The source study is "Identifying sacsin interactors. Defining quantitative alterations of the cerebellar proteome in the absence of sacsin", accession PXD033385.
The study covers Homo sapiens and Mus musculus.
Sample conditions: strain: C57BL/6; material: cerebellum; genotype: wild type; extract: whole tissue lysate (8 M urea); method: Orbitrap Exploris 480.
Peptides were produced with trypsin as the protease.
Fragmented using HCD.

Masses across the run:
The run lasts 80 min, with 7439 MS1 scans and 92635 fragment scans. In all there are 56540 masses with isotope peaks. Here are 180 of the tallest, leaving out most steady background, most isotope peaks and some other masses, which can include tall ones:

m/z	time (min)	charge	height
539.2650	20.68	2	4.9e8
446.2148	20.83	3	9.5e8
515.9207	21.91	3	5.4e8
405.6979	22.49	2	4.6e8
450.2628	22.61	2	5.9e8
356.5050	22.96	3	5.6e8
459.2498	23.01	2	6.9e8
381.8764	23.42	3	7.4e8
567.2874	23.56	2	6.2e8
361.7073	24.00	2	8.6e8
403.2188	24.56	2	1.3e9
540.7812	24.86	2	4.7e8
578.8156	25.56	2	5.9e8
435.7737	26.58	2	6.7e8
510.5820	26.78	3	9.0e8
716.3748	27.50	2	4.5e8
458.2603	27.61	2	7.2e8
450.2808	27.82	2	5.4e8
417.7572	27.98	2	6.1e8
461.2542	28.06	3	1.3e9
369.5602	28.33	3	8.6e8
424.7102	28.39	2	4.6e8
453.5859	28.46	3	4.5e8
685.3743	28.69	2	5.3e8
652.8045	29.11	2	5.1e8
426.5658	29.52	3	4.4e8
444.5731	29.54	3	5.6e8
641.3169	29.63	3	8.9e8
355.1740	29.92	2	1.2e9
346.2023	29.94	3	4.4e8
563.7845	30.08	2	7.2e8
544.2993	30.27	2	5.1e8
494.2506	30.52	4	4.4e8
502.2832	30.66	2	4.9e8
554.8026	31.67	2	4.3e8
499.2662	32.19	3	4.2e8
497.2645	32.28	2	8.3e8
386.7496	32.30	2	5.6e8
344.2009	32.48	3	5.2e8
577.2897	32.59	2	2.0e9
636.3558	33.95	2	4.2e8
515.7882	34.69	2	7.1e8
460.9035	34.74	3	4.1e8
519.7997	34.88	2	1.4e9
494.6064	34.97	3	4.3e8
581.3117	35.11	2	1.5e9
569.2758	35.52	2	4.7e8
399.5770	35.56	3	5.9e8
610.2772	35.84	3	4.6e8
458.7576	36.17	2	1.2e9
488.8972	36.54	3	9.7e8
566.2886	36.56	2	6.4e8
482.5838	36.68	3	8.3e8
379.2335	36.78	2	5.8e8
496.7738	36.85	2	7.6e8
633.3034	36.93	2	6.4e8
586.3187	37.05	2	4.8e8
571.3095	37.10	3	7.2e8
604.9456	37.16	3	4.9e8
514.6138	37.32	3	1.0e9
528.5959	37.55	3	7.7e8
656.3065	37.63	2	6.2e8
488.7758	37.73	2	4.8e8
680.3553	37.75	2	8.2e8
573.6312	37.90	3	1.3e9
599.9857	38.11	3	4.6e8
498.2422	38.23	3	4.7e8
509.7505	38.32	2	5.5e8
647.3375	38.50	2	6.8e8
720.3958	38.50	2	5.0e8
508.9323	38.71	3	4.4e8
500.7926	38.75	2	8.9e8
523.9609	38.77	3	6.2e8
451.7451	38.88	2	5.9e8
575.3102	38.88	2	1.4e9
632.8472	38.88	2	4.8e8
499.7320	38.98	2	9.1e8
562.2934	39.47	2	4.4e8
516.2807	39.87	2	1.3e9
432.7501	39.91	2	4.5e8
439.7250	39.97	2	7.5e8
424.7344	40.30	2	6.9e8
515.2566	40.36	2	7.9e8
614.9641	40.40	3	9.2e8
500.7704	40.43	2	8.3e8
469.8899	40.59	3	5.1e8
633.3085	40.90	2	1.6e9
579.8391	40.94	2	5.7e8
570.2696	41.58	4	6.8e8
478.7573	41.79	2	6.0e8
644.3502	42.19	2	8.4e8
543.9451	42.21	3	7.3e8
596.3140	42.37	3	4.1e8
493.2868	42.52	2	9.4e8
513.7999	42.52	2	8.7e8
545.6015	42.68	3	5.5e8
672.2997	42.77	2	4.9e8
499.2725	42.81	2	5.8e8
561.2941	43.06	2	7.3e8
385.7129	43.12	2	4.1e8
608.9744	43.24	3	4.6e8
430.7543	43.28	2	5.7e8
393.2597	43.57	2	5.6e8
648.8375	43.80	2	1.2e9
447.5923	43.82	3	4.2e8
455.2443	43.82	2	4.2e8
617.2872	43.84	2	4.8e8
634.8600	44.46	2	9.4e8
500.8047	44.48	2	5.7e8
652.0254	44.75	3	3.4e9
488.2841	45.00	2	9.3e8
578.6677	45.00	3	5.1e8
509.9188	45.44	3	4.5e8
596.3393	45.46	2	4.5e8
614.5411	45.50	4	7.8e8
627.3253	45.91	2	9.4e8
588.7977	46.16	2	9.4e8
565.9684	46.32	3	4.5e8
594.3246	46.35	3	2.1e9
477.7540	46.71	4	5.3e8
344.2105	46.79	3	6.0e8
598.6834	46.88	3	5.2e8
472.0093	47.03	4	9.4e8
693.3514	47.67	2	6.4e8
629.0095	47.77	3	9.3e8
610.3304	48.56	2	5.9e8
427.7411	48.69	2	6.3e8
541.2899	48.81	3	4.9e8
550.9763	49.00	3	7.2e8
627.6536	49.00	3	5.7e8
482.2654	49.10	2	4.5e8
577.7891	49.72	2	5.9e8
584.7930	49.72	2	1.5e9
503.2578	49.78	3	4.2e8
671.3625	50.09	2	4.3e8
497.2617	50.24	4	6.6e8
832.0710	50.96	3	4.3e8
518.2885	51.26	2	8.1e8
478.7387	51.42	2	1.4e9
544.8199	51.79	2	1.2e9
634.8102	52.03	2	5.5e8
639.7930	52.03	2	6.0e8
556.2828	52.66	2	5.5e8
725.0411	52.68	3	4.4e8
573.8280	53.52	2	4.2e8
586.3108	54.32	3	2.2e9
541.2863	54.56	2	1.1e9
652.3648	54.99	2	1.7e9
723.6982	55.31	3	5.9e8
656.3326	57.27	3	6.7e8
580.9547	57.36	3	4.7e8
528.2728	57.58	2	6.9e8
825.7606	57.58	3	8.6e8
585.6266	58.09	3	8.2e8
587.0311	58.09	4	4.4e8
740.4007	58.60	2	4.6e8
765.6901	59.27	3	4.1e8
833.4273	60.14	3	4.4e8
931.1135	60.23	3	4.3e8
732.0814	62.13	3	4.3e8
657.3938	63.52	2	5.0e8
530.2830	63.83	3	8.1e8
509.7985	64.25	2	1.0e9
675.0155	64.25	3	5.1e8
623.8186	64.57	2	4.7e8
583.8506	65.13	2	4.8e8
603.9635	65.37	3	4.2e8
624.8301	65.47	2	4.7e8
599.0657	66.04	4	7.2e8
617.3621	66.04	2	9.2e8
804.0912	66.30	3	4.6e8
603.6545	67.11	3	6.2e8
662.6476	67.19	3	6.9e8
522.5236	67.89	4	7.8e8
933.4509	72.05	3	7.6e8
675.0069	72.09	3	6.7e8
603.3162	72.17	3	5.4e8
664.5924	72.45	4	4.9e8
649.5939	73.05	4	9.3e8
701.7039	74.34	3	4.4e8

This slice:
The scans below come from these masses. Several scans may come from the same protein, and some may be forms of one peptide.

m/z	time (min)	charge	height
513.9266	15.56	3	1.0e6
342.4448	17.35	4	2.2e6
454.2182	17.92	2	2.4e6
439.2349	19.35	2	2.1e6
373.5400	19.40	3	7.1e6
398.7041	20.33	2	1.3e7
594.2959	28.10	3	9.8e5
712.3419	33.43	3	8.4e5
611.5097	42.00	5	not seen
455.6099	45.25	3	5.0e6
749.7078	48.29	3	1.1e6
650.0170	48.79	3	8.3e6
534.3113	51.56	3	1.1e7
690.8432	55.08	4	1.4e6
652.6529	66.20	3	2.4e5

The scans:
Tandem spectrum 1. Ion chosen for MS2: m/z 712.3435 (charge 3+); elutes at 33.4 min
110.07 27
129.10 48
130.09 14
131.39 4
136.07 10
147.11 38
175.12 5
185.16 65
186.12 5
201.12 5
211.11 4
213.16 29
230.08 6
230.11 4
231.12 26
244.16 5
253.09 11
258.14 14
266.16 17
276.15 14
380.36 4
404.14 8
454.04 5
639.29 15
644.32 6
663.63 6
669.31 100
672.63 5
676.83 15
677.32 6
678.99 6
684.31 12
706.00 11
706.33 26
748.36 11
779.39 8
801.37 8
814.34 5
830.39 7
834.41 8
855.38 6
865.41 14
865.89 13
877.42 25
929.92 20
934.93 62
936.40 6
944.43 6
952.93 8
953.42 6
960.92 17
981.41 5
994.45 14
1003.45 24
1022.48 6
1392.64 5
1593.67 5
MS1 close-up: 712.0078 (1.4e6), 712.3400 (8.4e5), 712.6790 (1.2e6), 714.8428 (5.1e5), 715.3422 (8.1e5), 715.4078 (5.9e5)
Assigned peaks:
* 147.11 = y1 +K
* 276.15 = y2 +E
* 639.29 = y5 +YAE
* 855.38 = y7 +TD
* 676.83 = y11++
* 877.42 = y16++
* 934.93 = y17++ +D
* 1003.45 = y18++ +H
* 669.31 = y18+++
* 266.16 = b2 +KH
* 748.36 = b14++
* 865.41 = b16++ +YA
* 929.92 = b17++ +E
* 994.45 = b18++ +E
* 129.10 = y1-H2O
* 130.09 = y1-NH3
* 258.14 = y2-H2O
* 230.11 = y4-NH3++
* 706.00 = p-H2O+++
* 706.33 = p-NH3+++
* 201.12 = internal VT
* 253.09 = internal HD
* 110.07 = Imm-H
* 136.07 = Imm-Y
Best hit: KHDSGAADLERVTDYAEEK with an M+1 precursor
ID confidence: secure
Source protein: Huntingtin-interacting protein K (Hypk, Q9CR41)

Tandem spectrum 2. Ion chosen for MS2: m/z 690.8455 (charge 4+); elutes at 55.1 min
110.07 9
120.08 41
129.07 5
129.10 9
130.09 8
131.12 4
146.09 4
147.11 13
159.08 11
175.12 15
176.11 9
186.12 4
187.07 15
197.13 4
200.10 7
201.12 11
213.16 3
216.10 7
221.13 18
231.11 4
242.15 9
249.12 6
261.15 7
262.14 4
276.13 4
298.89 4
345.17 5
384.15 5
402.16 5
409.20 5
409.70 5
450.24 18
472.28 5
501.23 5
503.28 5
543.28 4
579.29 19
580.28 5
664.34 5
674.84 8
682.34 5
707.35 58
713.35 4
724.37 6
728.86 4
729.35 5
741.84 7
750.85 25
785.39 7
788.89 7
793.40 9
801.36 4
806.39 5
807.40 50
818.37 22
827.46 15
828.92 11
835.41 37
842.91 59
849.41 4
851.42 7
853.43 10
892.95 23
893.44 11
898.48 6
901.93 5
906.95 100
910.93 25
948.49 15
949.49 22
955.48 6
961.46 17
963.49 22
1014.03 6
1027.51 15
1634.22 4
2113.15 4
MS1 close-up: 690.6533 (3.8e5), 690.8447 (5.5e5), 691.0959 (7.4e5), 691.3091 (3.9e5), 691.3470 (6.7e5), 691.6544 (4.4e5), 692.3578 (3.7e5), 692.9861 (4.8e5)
Assigned peaks:
* 175.12 = y1 +R
* 450.24 = y3 +FQ
* 579.29 = y4 +E
* 707.35 = y5 +Q
* 835.41 = y6 +Q
* 948.49 = y7 +L
* 729.35 = b6
* 750.85 = b12++
* 807.40 = b13++ +L
* 842.91 = b14++ +A
* 906.95 = b15++ +Q
* 963.49 = b16++ +L
* 1027.51 = b17++ +Q
* 345.17 = y5-H2O++
* 818.37 = y6-NH3
* 409.20 = y6-H2O++
* 409.70 = y6-NH3++
* 249.12 = b4-NH3++
* 741.84 = b12-H2O++
* 201.12 = a2
* 200.10 = internal AQ
* 216.10 = internal QS
* 242.15 = internal QL
* 276.13 = internal FQ
* 120.08 = Imm-F
Best hit: DLERQSEQQRETLAQLQQEFQR
ID confidence: probable
Source protein: Prefoldin subunit 6 (Pfdn6, Q03958)

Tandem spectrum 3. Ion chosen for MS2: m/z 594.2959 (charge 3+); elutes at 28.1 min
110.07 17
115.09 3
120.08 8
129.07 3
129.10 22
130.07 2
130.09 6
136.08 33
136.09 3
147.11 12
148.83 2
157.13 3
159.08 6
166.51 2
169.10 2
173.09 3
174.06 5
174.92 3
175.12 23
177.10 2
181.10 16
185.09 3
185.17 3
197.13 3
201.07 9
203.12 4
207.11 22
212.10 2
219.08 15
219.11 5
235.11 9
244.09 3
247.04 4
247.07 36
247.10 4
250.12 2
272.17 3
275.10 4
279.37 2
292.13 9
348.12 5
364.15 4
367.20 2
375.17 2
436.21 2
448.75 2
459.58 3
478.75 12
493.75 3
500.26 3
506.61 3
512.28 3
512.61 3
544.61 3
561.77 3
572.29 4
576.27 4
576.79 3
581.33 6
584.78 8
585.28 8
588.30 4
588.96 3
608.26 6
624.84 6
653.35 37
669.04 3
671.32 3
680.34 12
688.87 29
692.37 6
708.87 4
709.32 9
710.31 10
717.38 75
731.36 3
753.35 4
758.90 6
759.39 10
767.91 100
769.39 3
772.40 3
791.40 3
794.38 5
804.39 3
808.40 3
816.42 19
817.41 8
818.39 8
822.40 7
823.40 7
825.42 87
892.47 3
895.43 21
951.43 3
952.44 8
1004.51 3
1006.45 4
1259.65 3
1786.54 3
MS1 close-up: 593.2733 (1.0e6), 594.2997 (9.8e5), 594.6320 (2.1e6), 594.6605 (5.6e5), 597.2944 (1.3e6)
Assigned peaks:
* 175.12 = y1 +R
* 892.47 = y9
* 581.33 = y11++ +IR
* 624.84 = y12++ +S
* 653.35 = y13++ +G
* 688.87 = y14++ +A
* 717.38 = y15++ +G
* 767.91 = y16++ +T
* 512.28 = y16+++
* 825.42 = y17++ +D
* 247.07 = b2 +MD
* 348.12 = b3 +T
* 708.87 = y15-NH3++
* 758.90 = y16-H2O++
* 759.39 = y16-NH3++
* 816.42 = y17-H2O++
* 436.21 = b9-H2O++
* 219.08 = a2
* 588.30 = p-H2O+++
* 129.07 = internal GA
* 159.08 = internal TG
* 219.11 = internal AF
* 120.08 = Imm-F
* 512.61 = y16+++ isotope
Best hit: MDTGAGSIREAGGAFGKR
ID confidence: secure
Source protein: ATPase inhibitor, mitochondrial (Atp5if1, O35143)

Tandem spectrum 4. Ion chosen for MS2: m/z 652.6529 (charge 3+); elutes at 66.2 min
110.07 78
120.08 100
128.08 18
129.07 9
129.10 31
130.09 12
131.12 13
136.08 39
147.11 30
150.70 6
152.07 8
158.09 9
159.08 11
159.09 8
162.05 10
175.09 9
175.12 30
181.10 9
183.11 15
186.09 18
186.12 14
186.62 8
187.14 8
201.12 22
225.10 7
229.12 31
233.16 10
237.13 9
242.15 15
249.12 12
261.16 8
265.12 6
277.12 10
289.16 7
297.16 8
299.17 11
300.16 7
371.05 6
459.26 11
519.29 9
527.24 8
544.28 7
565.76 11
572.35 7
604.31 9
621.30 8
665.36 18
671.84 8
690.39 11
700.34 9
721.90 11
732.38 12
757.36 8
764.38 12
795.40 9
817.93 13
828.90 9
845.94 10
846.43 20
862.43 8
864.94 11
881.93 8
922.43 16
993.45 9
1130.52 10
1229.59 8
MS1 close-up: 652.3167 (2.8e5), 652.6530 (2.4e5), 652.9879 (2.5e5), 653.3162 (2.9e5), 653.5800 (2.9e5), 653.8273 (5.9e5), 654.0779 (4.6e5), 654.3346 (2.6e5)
Assigned peaks:
* 175.12 = y1 +R
* 289.16 = y3 +GG
* 604.31 = y5 +W[Oxidation]L
* 732.38 = y6 +Q
* 846.43 = y8 +GG
* 993.45 = y9 +M[Oxidation]
* 1130.52 = y10 +H
* 565.76 = y10++
* 1229.59 = y11 +V
* 671.84 = y12++ +I
* 764.38 = y14++ +NA
* 828.90 = y15++ +E
* 229.12 = b2 +LD
* 300.16 = b3 +A
* 158.09 = y1-NH3
* 201.12 = a2
* 299.17 = internal NAI
* 110.07 = Imm-H
* 159.09 = Imm-W
Best hit: LDAENAIVHM[Oxidation]GGQW[Oxidation]LGGR
ID confidence: favoured
Source protein: Nucleolysin TIAR (Tial1, P70318), if the peptide is right

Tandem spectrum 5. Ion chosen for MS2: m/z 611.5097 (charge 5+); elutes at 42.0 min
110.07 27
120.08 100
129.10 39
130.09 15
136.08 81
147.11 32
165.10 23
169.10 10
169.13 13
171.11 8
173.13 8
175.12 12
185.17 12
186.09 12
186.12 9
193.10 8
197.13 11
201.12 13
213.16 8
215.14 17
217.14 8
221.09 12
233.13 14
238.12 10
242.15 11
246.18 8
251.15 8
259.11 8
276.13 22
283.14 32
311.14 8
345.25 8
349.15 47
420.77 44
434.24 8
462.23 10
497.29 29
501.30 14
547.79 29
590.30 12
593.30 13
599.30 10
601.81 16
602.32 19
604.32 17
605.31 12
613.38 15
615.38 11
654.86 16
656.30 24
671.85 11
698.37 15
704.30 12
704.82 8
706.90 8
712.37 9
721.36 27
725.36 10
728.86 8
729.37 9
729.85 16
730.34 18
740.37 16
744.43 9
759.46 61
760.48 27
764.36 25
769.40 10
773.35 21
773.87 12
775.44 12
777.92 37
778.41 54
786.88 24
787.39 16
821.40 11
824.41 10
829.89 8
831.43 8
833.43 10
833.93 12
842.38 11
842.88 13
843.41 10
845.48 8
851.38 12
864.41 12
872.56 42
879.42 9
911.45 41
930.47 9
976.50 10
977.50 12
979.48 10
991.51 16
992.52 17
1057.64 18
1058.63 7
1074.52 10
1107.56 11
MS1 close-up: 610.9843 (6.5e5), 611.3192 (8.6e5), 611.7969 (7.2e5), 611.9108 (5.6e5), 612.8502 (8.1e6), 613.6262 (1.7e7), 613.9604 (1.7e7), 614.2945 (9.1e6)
Assigned peaks:
* 147.11 = y1 +K
* 613.38 = y5
* 547.79 = y10++
* 604.32 = y11++ +I
* 654.86 = y12++ +T
* 698.37 = y13++ +S
* 831.43 = b7
* 656.30 = b11++
* 729.85 = b12++ +F
* 773.35 = b13++ +S
* 829.89 = b14++ +L
* 129.10 = y1-H2O
* 130.09 = y1-NH3
* 977.50 = y18-H2O++
* 764.36 = b13-H2O++
* 821.40 = b14-NH3++
* 864.41 = b15-H2O++
* 349.15 = internal NFS
* 110.07 = Imm-H
* 120.08 = Imm-F
Best hit: FRTPSELHNDNFSLSTIAEGSHPNVRK
ID confidence: probable
Source protein: Chondroitin sulfate proteoglycan 5 (Cspg5, Q71M36)

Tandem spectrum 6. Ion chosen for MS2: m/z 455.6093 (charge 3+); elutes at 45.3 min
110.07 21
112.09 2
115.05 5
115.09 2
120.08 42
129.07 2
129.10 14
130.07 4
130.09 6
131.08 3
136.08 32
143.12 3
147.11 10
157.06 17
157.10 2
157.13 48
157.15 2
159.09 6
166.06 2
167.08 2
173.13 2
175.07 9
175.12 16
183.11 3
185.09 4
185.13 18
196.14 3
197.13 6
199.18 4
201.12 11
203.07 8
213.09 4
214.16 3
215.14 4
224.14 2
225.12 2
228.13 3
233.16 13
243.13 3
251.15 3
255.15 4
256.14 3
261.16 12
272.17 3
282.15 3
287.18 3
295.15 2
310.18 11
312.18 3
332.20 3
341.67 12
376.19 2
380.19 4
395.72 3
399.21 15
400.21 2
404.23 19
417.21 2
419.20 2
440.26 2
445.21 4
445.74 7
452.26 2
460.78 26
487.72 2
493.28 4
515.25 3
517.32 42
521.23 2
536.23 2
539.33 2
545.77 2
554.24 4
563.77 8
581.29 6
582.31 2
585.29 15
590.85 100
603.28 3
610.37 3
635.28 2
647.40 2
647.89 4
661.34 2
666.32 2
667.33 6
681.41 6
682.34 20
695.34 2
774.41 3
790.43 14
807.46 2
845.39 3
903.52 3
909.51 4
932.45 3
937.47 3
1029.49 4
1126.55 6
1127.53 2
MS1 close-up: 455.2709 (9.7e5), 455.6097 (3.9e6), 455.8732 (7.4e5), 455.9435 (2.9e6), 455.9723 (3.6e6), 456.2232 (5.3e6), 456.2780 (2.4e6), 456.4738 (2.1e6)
Assigned peaks:
* 175.12 = y1 +R
* 272.17 = y2 +P
* 440.26 = y4 +PA
* 807.46 = y7 +PRN
* 404.23 = y7++
* 460.78 = y8++ +I
* 517.32 = y9++ +L
* 590.85 = y10++ +F
* 647.40 = y11++ +L
* 185.13 = b2 +AL
* 332.20 = b3 +F
* 255.15 = y2-NH3
* 790.43 = y7-NH3
* 395.72 = y7-NH3++
* 903.52 = y8-NH3
* 452.26 = y8-NH3++
* 157.13 = a2
* 233.16 = internal LF-CO
* 261.16 = internal LF
* 380.19 = internal NPAP
* 112.09 = Imm-R-NH3
* 120.08 = Imm-F
Best hit: ALFLIPRNPAPR
ID confidence: secure
Source protein: Traf2 and NCK-interacting protein kinase (Tnik, P83510)

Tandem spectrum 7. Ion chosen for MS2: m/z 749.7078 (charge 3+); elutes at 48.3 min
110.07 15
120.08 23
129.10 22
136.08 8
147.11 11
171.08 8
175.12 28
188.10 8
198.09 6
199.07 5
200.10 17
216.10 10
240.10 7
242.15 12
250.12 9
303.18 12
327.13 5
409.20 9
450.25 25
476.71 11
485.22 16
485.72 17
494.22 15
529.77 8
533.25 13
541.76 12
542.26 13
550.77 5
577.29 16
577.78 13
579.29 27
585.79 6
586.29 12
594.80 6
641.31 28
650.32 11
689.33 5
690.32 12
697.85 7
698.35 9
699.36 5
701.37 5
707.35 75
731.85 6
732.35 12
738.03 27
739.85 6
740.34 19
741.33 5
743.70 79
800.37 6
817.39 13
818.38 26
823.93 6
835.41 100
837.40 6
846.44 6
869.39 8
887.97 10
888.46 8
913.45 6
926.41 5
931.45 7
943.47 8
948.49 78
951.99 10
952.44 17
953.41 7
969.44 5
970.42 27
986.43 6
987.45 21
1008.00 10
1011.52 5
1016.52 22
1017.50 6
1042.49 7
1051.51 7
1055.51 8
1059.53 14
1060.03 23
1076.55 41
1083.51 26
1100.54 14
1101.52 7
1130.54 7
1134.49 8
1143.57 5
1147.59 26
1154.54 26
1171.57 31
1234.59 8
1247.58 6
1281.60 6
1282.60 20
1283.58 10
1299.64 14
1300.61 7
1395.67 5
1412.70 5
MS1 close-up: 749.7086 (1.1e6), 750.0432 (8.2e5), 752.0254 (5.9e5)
Relative to scan 2, this peptide measures about 513.25 Da lighter. Recurring here: that scan's y1, y3, y4, y5, y6 and y7. Shifted by that mass, divided by the ion's charge: scan 2's b6 to 216.10 (b2 here), b12++ to 494.22 (b8++ here), b13++ to 550.77 (b9++ here), b14++ to 586.29 (b10++ here), b15++ to 650.32 (b11++ here).
Assigned peaks:
* 175.12 = y1 +R
* 303.18 = y2 +Q
* 450.25 = y3 +F
* 579.29 = y4 +E
* 707.35 = y5 +Q
* 835.41 = y6 +Q
* 948.49 = y7 +L
* 1076.55 = y8 +Q
* 1147.59 = y9 +A
* 823.93 = y13++
* 887.97 = y14++ +Q
* 951.99 = y15++ +Q
* 1016.52 = y16++ +E
* 1060.03 = y17++ +S
* 216.10 = b2 +QS
* 987.45 = b8
* 494.22 = b8++
* 1100.54 = b9 +L
* 550.77 = b9++
* 1171.57 = b10 +A
* 586.29 = b10++
* 1299.64 = b11 +Q
* 650.32 = b11++
* 1412.70 = b12 +L
* 689.33 = y5-H2O
* 690.32 = y5-NH3
* 817.39 = y6-H2O
* 818.38 = y6-NH3
* 409.20 = y6-H2O++
* 931.45 = y7-NH3
* 1059.53 = y8-NH3
* 529.77 = y8-H2O++
* 1130.54 = y9-NH3
* 943.47 = y15-NH3++
* 1008.00 = y16-NH3++
* 1051.51 = y17-NH3++
* 198.09 = b2-H2O
* 199.07 = b2-NH3
* 327.13 = b3-H2O
* 740.34 = b6-NH3
* 869.39 = b7-NH3
* 969.44 = b8-H2O
* 970.42 = b8-NH3
* 485.22 = b8-H2O++
* 485.72 = b8-NH3++
* 1083.51 = b9-NH3
* 541.76 = b9-H2O++
* 542.26 = b9-NH3++
* 1154.54 = b10-NH3
* 577.29 = b10-H2O++
* 577.78 = b10-NH3++
* 1282.60 = b11-NH3
* 641.31 = b11-H2O++
* 1395.67 = b12-NH3
* 697.85 = b12-H2O++
* 698.35 = b12-NH3++
* 188.10 = a2
* 743.70 = p-H2O+++
* 200.10 = internal AQ
* 242.15 = internal QL
* 120.08 = Imm-F
Best hit: QSEQQRETLAQLQQEFQR
ID confidence: secure
Source protein: Prefoldin subunit 6 (Pfdn6, Q03958)

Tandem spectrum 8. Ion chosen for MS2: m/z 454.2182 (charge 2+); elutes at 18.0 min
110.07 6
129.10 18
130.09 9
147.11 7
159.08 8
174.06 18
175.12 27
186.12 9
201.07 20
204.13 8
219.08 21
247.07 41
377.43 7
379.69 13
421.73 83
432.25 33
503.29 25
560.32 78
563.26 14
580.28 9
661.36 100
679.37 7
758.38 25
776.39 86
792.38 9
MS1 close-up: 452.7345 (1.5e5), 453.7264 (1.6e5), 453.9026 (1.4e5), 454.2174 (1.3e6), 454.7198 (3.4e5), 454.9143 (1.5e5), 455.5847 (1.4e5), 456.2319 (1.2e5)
Assigned peaks:
* 175.12 = y1 +R
* 432.25 = y4 +GSI
* 503.29 = y5 +A
* 560.32 = y6 +G
* 661.36 = y7 +T
* 776.39 = y8 +D
* 247.07 = b2 +MD
* 758.38 = y8-H2O
* 379.69 = y8-H2O++
* 219.08 = a2
* 159.08 = internal TG
Best hit: MDTGAGSIR
ID confidence: secure
Source protein: ATPase inhibitor, mitochondrial (Atp5if1, O35143)

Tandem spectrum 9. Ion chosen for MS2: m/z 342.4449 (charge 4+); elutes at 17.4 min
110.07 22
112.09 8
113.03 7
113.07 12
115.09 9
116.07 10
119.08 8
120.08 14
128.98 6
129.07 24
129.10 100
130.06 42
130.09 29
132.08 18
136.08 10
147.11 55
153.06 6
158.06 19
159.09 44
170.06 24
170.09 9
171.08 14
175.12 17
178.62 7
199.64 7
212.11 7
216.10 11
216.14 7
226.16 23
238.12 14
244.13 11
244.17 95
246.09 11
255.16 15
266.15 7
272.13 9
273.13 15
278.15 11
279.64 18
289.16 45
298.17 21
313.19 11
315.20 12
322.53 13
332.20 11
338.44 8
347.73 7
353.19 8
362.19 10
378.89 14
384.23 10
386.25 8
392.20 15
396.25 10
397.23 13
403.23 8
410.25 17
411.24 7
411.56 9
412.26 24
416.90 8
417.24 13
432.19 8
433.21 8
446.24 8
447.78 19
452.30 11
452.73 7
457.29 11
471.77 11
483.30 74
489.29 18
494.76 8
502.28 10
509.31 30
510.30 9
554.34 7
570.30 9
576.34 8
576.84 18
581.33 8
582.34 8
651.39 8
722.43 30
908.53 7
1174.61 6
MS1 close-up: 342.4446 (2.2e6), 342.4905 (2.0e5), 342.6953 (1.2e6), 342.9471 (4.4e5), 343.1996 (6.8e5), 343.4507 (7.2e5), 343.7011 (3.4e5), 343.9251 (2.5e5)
Assigned peaks:
* 147.11 = y1 +K
* 244.17 = y2 +P
* 315.20 = y3 +A
* 412.26 = y4 +P
* 509.31 = y5 +P
* 255.16 = y5++
* 447.78 = y8++ +TRK
* 483.30 = y9++ +A
* 322.53 = y9+++
* 576.34 = y10++ +W
* 216.10 = b2 +TN
* 129.10 = y1-H2O
* 130.09 = y1-NH3
* 226.16 = y2-H2O
* 386.25 = internal TRK
* 457.29 = internal ATRK
* 112.09 = Imm-R-NH3
* 159.09 = Imm-W
Best hit: TNWATRKPPAPK
ID confidence: secure
Source protein: Nucleolysin TIAR (Tial1, P70318) (or a close relative)

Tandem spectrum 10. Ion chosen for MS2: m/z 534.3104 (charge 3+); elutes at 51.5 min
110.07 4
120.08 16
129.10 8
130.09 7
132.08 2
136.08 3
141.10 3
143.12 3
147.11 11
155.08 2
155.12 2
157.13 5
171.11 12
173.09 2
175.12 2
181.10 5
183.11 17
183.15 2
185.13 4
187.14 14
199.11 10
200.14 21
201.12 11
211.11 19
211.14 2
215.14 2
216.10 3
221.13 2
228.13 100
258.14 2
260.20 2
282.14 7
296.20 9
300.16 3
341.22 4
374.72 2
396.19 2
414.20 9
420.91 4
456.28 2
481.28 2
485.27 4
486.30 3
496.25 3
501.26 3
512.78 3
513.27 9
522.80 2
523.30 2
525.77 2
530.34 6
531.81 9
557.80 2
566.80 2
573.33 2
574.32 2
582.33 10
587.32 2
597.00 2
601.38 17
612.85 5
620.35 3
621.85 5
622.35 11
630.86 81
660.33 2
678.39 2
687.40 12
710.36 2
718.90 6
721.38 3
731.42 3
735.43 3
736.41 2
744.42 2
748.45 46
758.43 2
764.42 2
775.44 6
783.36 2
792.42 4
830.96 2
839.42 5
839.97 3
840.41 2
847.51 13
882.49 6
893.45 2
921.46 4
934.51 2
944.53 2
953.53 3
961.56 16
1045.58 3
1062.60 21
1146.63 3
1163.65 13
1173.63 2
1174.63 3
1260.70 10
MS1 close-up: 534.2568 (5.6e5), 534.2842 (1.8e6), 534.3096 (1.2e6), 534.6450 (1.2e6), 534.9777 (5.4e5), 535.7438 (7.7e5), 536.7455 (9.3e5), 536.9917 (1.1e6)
Assigned peaks:
* 147.11 = y1 +K
* 260.20 = y2 +L
* 530.34 = y4 +NR
* 601.38 = y5 +A
* 748.45 = y6 +F
* 374.72 = y6++
* 847.51 = y7 +V
* 961.56 = y8 +N
* 481.28 = y8++
* 1062.60 = y9 +T
* 531.81 = y9++
* 1163.65 = y10 +T
* 582.33 = y10++
* 1260.70 = y11 +P
* 630.86 = y11++
* 420.91 = y11+++
* 687.40 = y12++ +I
* 744.42 = y13++ +N
* 228.13 = b2 +LN
* 341.22 = b3 +I
* 129.10 = y1-H2O
* 130.09 = y1-NH3
* 731.42 = y6-NH3
* 944.53 = y8-NH3
* 1045.58 = y9-NH3
* 522.80 = y9-H2O++
* 1146.63 = y10-NH3
* 573.33 = y10-H2O++
* 621.85 = y11-H2O++
* 678.39 = y12-H2O++
* 211.11 = b2-NH3
* 718.90 = b13-H2O++
* 200.14 = a2
* 171.11 = internal PT-CO
* 181.10 = internal PT-H2O
* 183.15 = internal IP-CO
* 199.11 = internal PT
* 211.14 = internal IP
* 216.10 = internal TN
* 282.14 = internal PTT-H2O
* 300.16 = internal PTT
* 414.20 = internal PTTN
* 513.27 = internal PTTNV
* 660.33 = internal PTTNVF
* 120.08 = Imm-F
* 523.30 = y9-H2O++ isotope
Best hit: LNIPTTNVFANRLK
ID confidence: secure
Source protein: Phosphoserine phosphatase (Psph, Q99LS3)

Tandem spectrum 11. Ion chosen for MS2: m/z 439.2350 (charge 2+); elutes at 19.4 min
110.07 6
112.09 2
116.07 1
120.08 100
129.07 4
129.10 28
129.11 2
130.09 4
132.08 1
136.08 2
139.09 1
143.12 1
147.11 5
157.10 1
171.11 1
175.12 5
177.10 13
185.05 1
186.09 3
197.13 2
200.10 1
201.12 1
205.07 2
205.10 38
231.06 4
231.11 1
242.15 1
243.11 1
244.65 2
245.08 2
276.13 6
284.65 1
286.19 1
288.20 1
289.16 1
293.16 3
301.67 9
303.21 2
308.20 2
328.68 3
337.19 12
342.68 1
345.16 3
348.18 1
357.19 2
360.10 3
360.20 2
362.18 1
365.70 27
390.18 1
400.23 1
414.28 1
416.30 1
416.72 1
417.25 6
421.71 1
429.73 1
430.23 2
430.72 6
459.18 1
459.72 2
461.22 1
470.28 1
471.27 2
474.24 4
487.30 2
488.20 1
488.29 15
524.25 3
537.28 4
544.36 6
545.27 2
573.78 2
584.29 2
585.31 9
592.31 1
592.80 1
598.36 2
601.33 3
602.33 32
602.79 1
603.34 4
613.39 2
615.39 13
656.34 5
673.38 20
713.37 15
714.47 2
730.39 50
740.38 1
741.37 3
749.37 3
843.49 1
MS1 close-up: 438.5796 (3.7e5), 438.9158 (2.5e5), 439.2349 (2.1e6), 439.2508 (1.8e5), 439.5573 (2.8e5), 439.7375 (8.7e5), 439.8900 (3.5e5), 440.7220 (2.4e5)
Assigned peaks:
* 147.11 = y1 +K
* 303.21 = y2 +R
* 417.25 = y3 +N
* 488.29 = y4 +A
* 244.65 = y4++
* 301.67 = y5++ +N
* 673.38 = y6 +A
* 337.19 = y6++
* 730.39 = y7 +G
* 365.70 = y7++
* 205.10 = b2 +FG
* 276.13 = b3 +A
* 390.18 = b4 +N
* 461.22 = b5 +A
* 129.10 = y1-H2O
* 130.09 = y1-NH3
* 286.19 = y2-NH3
* 400.23 = y3-NH3
* 470.28 = y4-H2O
* 471.27 = y4-NH3
* 585.31 = y5-NH3
* 293.16 = y5-NH3++
* 656.34 = y6-NH3
* 328.68 = y6-NH3++
* 713.37 = y7-NH3
* 357.19 = y7-NH3++
* 177.10 = a2
* 430.23 = p-H2O++
* 430.72 = p-NH3++
* 129.07 = internal GA
* 186.09 = internal AN
* 243.11 = internal GAN
* 112.09 = Imm-R-NH3
* 120.08 = Imm-F
* 129.11 = Imm-R
Best hit: FGANANRK
ID confidence: secure
Source protein: V-type proton ATPase subunit E 1 (Atp6v1e1, P50518)

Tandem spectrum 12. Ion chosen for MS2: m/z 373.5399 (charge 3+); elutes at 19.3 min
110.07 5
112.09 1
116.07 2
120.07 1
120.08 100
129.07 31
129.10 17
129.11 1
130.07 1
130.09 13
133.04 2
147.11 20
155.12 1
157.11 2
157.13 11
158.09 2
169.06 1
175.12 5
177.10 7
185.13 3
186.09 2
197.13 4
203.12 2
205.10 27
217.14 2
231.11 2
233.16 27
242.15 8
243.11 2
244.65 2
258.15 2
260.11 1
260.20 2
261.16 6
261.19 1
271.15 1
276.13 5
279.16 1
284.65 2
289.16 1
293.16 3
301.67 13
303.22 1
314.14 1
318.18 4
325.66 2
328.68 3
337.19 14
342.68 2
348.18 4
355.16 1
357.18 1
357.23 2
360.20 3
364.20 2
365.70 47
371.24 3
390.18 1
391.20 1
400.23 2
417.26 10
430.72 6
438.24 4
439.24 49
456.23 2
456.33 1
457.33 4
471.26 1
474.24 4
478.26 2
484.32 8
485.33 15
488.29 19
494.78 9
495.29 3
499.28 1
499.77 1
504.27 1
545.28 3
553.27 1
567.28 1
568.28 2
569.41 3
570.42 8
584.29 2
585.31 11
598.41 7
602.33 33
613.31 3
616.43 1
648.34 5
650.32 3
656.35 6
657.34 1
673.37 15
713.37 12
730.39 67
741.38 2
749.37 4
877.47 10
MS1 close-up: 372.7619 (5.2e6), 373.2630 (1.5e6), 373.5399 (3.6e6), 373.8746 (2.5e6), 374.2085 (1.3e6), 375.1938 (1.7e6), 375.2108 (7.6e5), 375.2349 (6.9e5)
Compared with scan 11, the neutral mass is about 241.14 Da heavier. Shared peaks include scan 11's y3, y4, y4++, y5++, y6, y6++, y7 and y7++.
Assigned peaks:
* 147.11 = y1 +K
* 303.22 = y2 +R
* 417.26 = y3 +N
* 488.29 = y4 +A
* 244.65 = y4++
* 602.33 = y5 +N
* 301.67 = y5++
* 673.37 = y6 +A
* 337.19 = y6++
* 730.39 = y7 +G
* 365.70 = y7++
* 877.47 = y8 +F
* 439.24 = y8++
* 129.07 = b2 +GA
* 242.15 = b3 +L
* 129.10 = y1-H2O
* 130.09 = y1-NH3
* 400.23 = y3-NH3
* 471.26 = y4-NH3
* 585.31 = y5-NH3
* 293.16 = y5-NH3++
* 656.35 = y6-NH3
* 328.68 = y6-NH3++
* 713.37 = y7-NH3
* 430.72 = y8-NH3++
* 613.31 = b7-H2O
* 157.13 = internal AL-CO
* 158.09 = internal AN-CO
* 177.10 = internal FG-CO
* 185.13 = internal AL
* 186.09 = internal AN
* 205.10 = internal FG
* 233.16 = internal LF-CO
* 243.11 = internal GAN
* 261.16 = internal LF
* 271.15 = internal NR
* 314.14 = internal GANA
* 318.18 = internal LFG
* 456.23 = internal NANR
* 112.09 = Imm-R-NH3
* 120.08 = Imm-F
* 129.11 = Imm-R
Best hit: GALFGANANRK
ID confidence: secure
Source protein: V-type proton ATPase subunit E 1 (Atp6v1e1, P50518)

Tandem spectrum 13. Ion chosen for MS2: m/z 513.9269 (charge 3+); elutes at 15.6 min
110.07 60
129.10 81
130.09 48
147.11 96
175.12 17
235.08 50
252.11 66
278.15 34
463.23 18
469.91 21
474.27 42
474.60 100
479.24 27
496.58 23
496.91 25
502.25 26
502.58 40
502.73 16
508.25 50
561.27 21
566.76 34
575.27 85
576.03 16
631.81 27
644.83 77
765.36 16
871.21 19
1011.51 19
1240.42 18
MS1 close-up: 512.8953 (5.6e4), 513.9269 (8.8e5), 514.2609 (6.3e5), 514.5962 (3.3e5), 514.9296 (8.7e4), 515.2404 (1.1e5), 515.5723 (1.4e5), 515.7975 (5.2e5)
Assigned peaks:
* 147.11 = y1 +K
* 278.15 = y2 +M
* 644.83 = y11++
* 252.11 = b2 +NH
* 575.27 = b10++
* 631.81 = b11++ +L
* 129.10 = y1-H2O
* 130.09 = y1-NH3
* 235.08 = b2-NH3
* 502.73 = b9-NH3++
* 566.76 = b10-NH3++
* 508.25 = p-NH3+++
* 110.07 = Imm-H
Best hit: NHSQRPATEQLMK
ID confidence: probable
Source protein: Traf2 and NCK-interacting protein kinase (Tnik, P83510)

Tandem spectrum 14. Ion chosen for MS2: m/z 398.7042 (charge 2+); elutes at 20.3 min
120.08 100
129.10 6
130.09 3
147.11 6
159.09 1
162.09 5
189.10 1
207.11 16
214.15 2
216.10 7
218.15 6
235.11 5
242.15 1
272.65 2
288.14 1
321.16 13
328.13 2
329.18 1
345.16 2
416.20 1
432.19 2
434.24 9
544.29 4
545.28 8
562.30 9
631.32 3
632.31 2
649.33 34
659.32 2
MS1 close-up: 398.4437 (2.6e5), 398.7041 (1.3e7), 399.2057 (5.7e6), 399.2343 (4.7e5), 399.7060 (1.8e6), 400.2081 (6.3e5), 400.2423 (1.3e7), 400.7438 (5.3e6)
Assigned peaks:
* 147.11 = y1 +K
* 218.15 = y2 +A
* 321.16 = y3 +C
* 434.24 = y4 +I
* 562.30 = y5 +Q
* 649.33 = y6 +S
* 235.11 = b2 +FS
* 129.10 = y1-H2O
* 130.09 = y1-NH3
* 545.28 = y5-NH3
* 631.32 = y6-H2O
* 632.31 = y6-NH3
* 345.16 = b3-H2O
* 207.11 = a2
* 214.15 = internal QI-CO
* 216.10 = internal SQ
* 242.15 = internal QI
* 288.14 = internal ICA
* 329.18 = internal SQI
* 416.20 = internal QICA
* 432.19 = internal SQIC
* 120.08 = Imm-F
Best hit: FSQICAK
ID confidence: secure
Source protein: ATP synthase F(1) complex subunit epsilon, mitochondrial (Atp5f1e, P56382)

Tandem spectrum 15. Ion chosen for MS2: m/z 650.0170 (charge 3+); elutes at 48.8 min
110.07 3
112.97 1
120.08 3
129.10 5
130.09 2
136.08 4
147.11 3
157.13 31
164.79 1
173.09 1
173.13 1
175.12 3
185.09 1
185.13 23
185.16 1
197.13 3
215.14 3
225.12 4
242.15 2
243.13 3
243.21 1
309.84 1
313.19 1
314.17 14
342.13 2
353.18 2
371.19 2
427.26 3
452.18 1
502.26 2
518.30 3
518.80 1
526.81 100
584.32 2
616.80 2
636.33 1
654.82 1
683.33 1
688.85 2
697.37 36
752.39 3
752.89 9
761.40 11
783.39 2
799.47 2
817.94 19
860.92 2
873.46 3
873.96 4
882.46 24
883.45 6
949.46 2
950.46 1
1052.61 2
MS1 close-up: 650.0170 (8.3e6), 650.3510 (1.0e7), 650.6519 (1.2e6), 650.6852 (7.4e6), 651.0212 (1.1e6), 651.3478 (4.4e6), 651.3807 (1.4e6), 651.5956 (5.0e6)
Assigned peaks:
* 175.12 = y1 +R
* 1052.61 = y9
* 526.81 = y9++
* 584.32 = y10++ +D
* 697.37 = y12++ +PE
* 761.40 = y13++ +Q
* 817.94 = y14++ +L
* 882.46 = y15++ +E
* 185.13 = b2 +AI
* 314.17 = b3 +E
* 427.26 = b4 +L
* 688.85 = y12-NH3++
* 752.39 = y13-H2O++
* 752.89 = y13-NH3++
* 873.46 = y15-H2O++
* 157.13 = a2
* 215.14 = internal IE-CO
* 225.12 = internal IE-H2O
* 242.15 = internal LQ
* 243.13 = internal IE
* 342.13 = internal PED
* 353.18 = internal ELQ-H2O
* 371.19 = internal ELQ
* 110.07 = Imm-H
* 120.08 = Imm-F
* 873.96 = y15-H2O++ isotope
Best hit: AIELQPEDPRGHFLLGR
ID confidence: secure
Source protein: Regulator of microtubule dynamics protein 3 (Rmdn3, Q3UJU9)

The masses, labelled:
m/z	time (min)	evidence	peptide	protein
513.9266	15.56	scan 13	NHSQRPATEQLMK	Tnik
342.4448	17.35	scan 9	TNWATRKPPAPK	Tial1 (or a close relative)
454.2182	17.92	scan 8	MDTGAGSIR	Atp5if1
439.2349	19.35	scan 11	FGANANRK	Atp6v1e1
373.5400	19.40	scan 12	GALFGANANRK	Atp6v1e1
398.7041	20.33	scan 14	FSQICAK	Atp5f1e
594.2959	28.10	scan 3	MDTGAGSIREAGGAFGKR	Atp5if1
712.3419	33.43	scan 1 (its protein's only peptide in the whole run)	KHDSGAADLERVTDYAEEK with an M+1 precursor	Hypk (rests on one peptide)
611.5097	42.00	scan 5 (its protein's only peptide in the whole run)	FRTPSELHNDNFSLSTIAEGSHPNVRK	Cspg5 (rests on one peptide)
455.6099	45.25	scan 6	ALFLIPRNPAPR	Tnik
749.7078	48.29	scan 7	QSEQQRETLAQLQQEFQR	Pfdn6
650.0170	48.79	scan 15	AIELQPEDPRGHFLLGR	Rmdn3
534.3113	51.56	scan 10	LNIPTTNVFANRLK	Psph
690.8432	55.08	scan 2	DLERQSEQQRETLAQLQQEFQR	Pfdn6
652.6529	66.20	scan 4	LDAENAIVHM[Oxidation]GGQW[Oxidation]LGGR (uncertain)	Tial1, if the peptide is right

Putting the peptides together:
- Scans 2 and 7: 2 peptides of Prefoldin subunit 6 (Pfdn6, Q03958). These scans cover residues 96-117 of its 127 residues.
- Scans 3 and 8: 2 peptides of ATPase inhibitor, mitochondrial (Atp5if1, O35143). These scans cover residues 33-50 of its 106 residues.
- Scans 6 and 13: 2 peptides of Traf2 and NCK-interacting protein kinase (Tnik, P83510). These scans cover residues 241-252 and 273-285 of its 1323 residues.
- Scans 11 and 12: 2 peptides of V-type proton ATPase subunit E 1 (Atp6v1e1, P50518). These scans cover residues 213-223 of its 226 residues.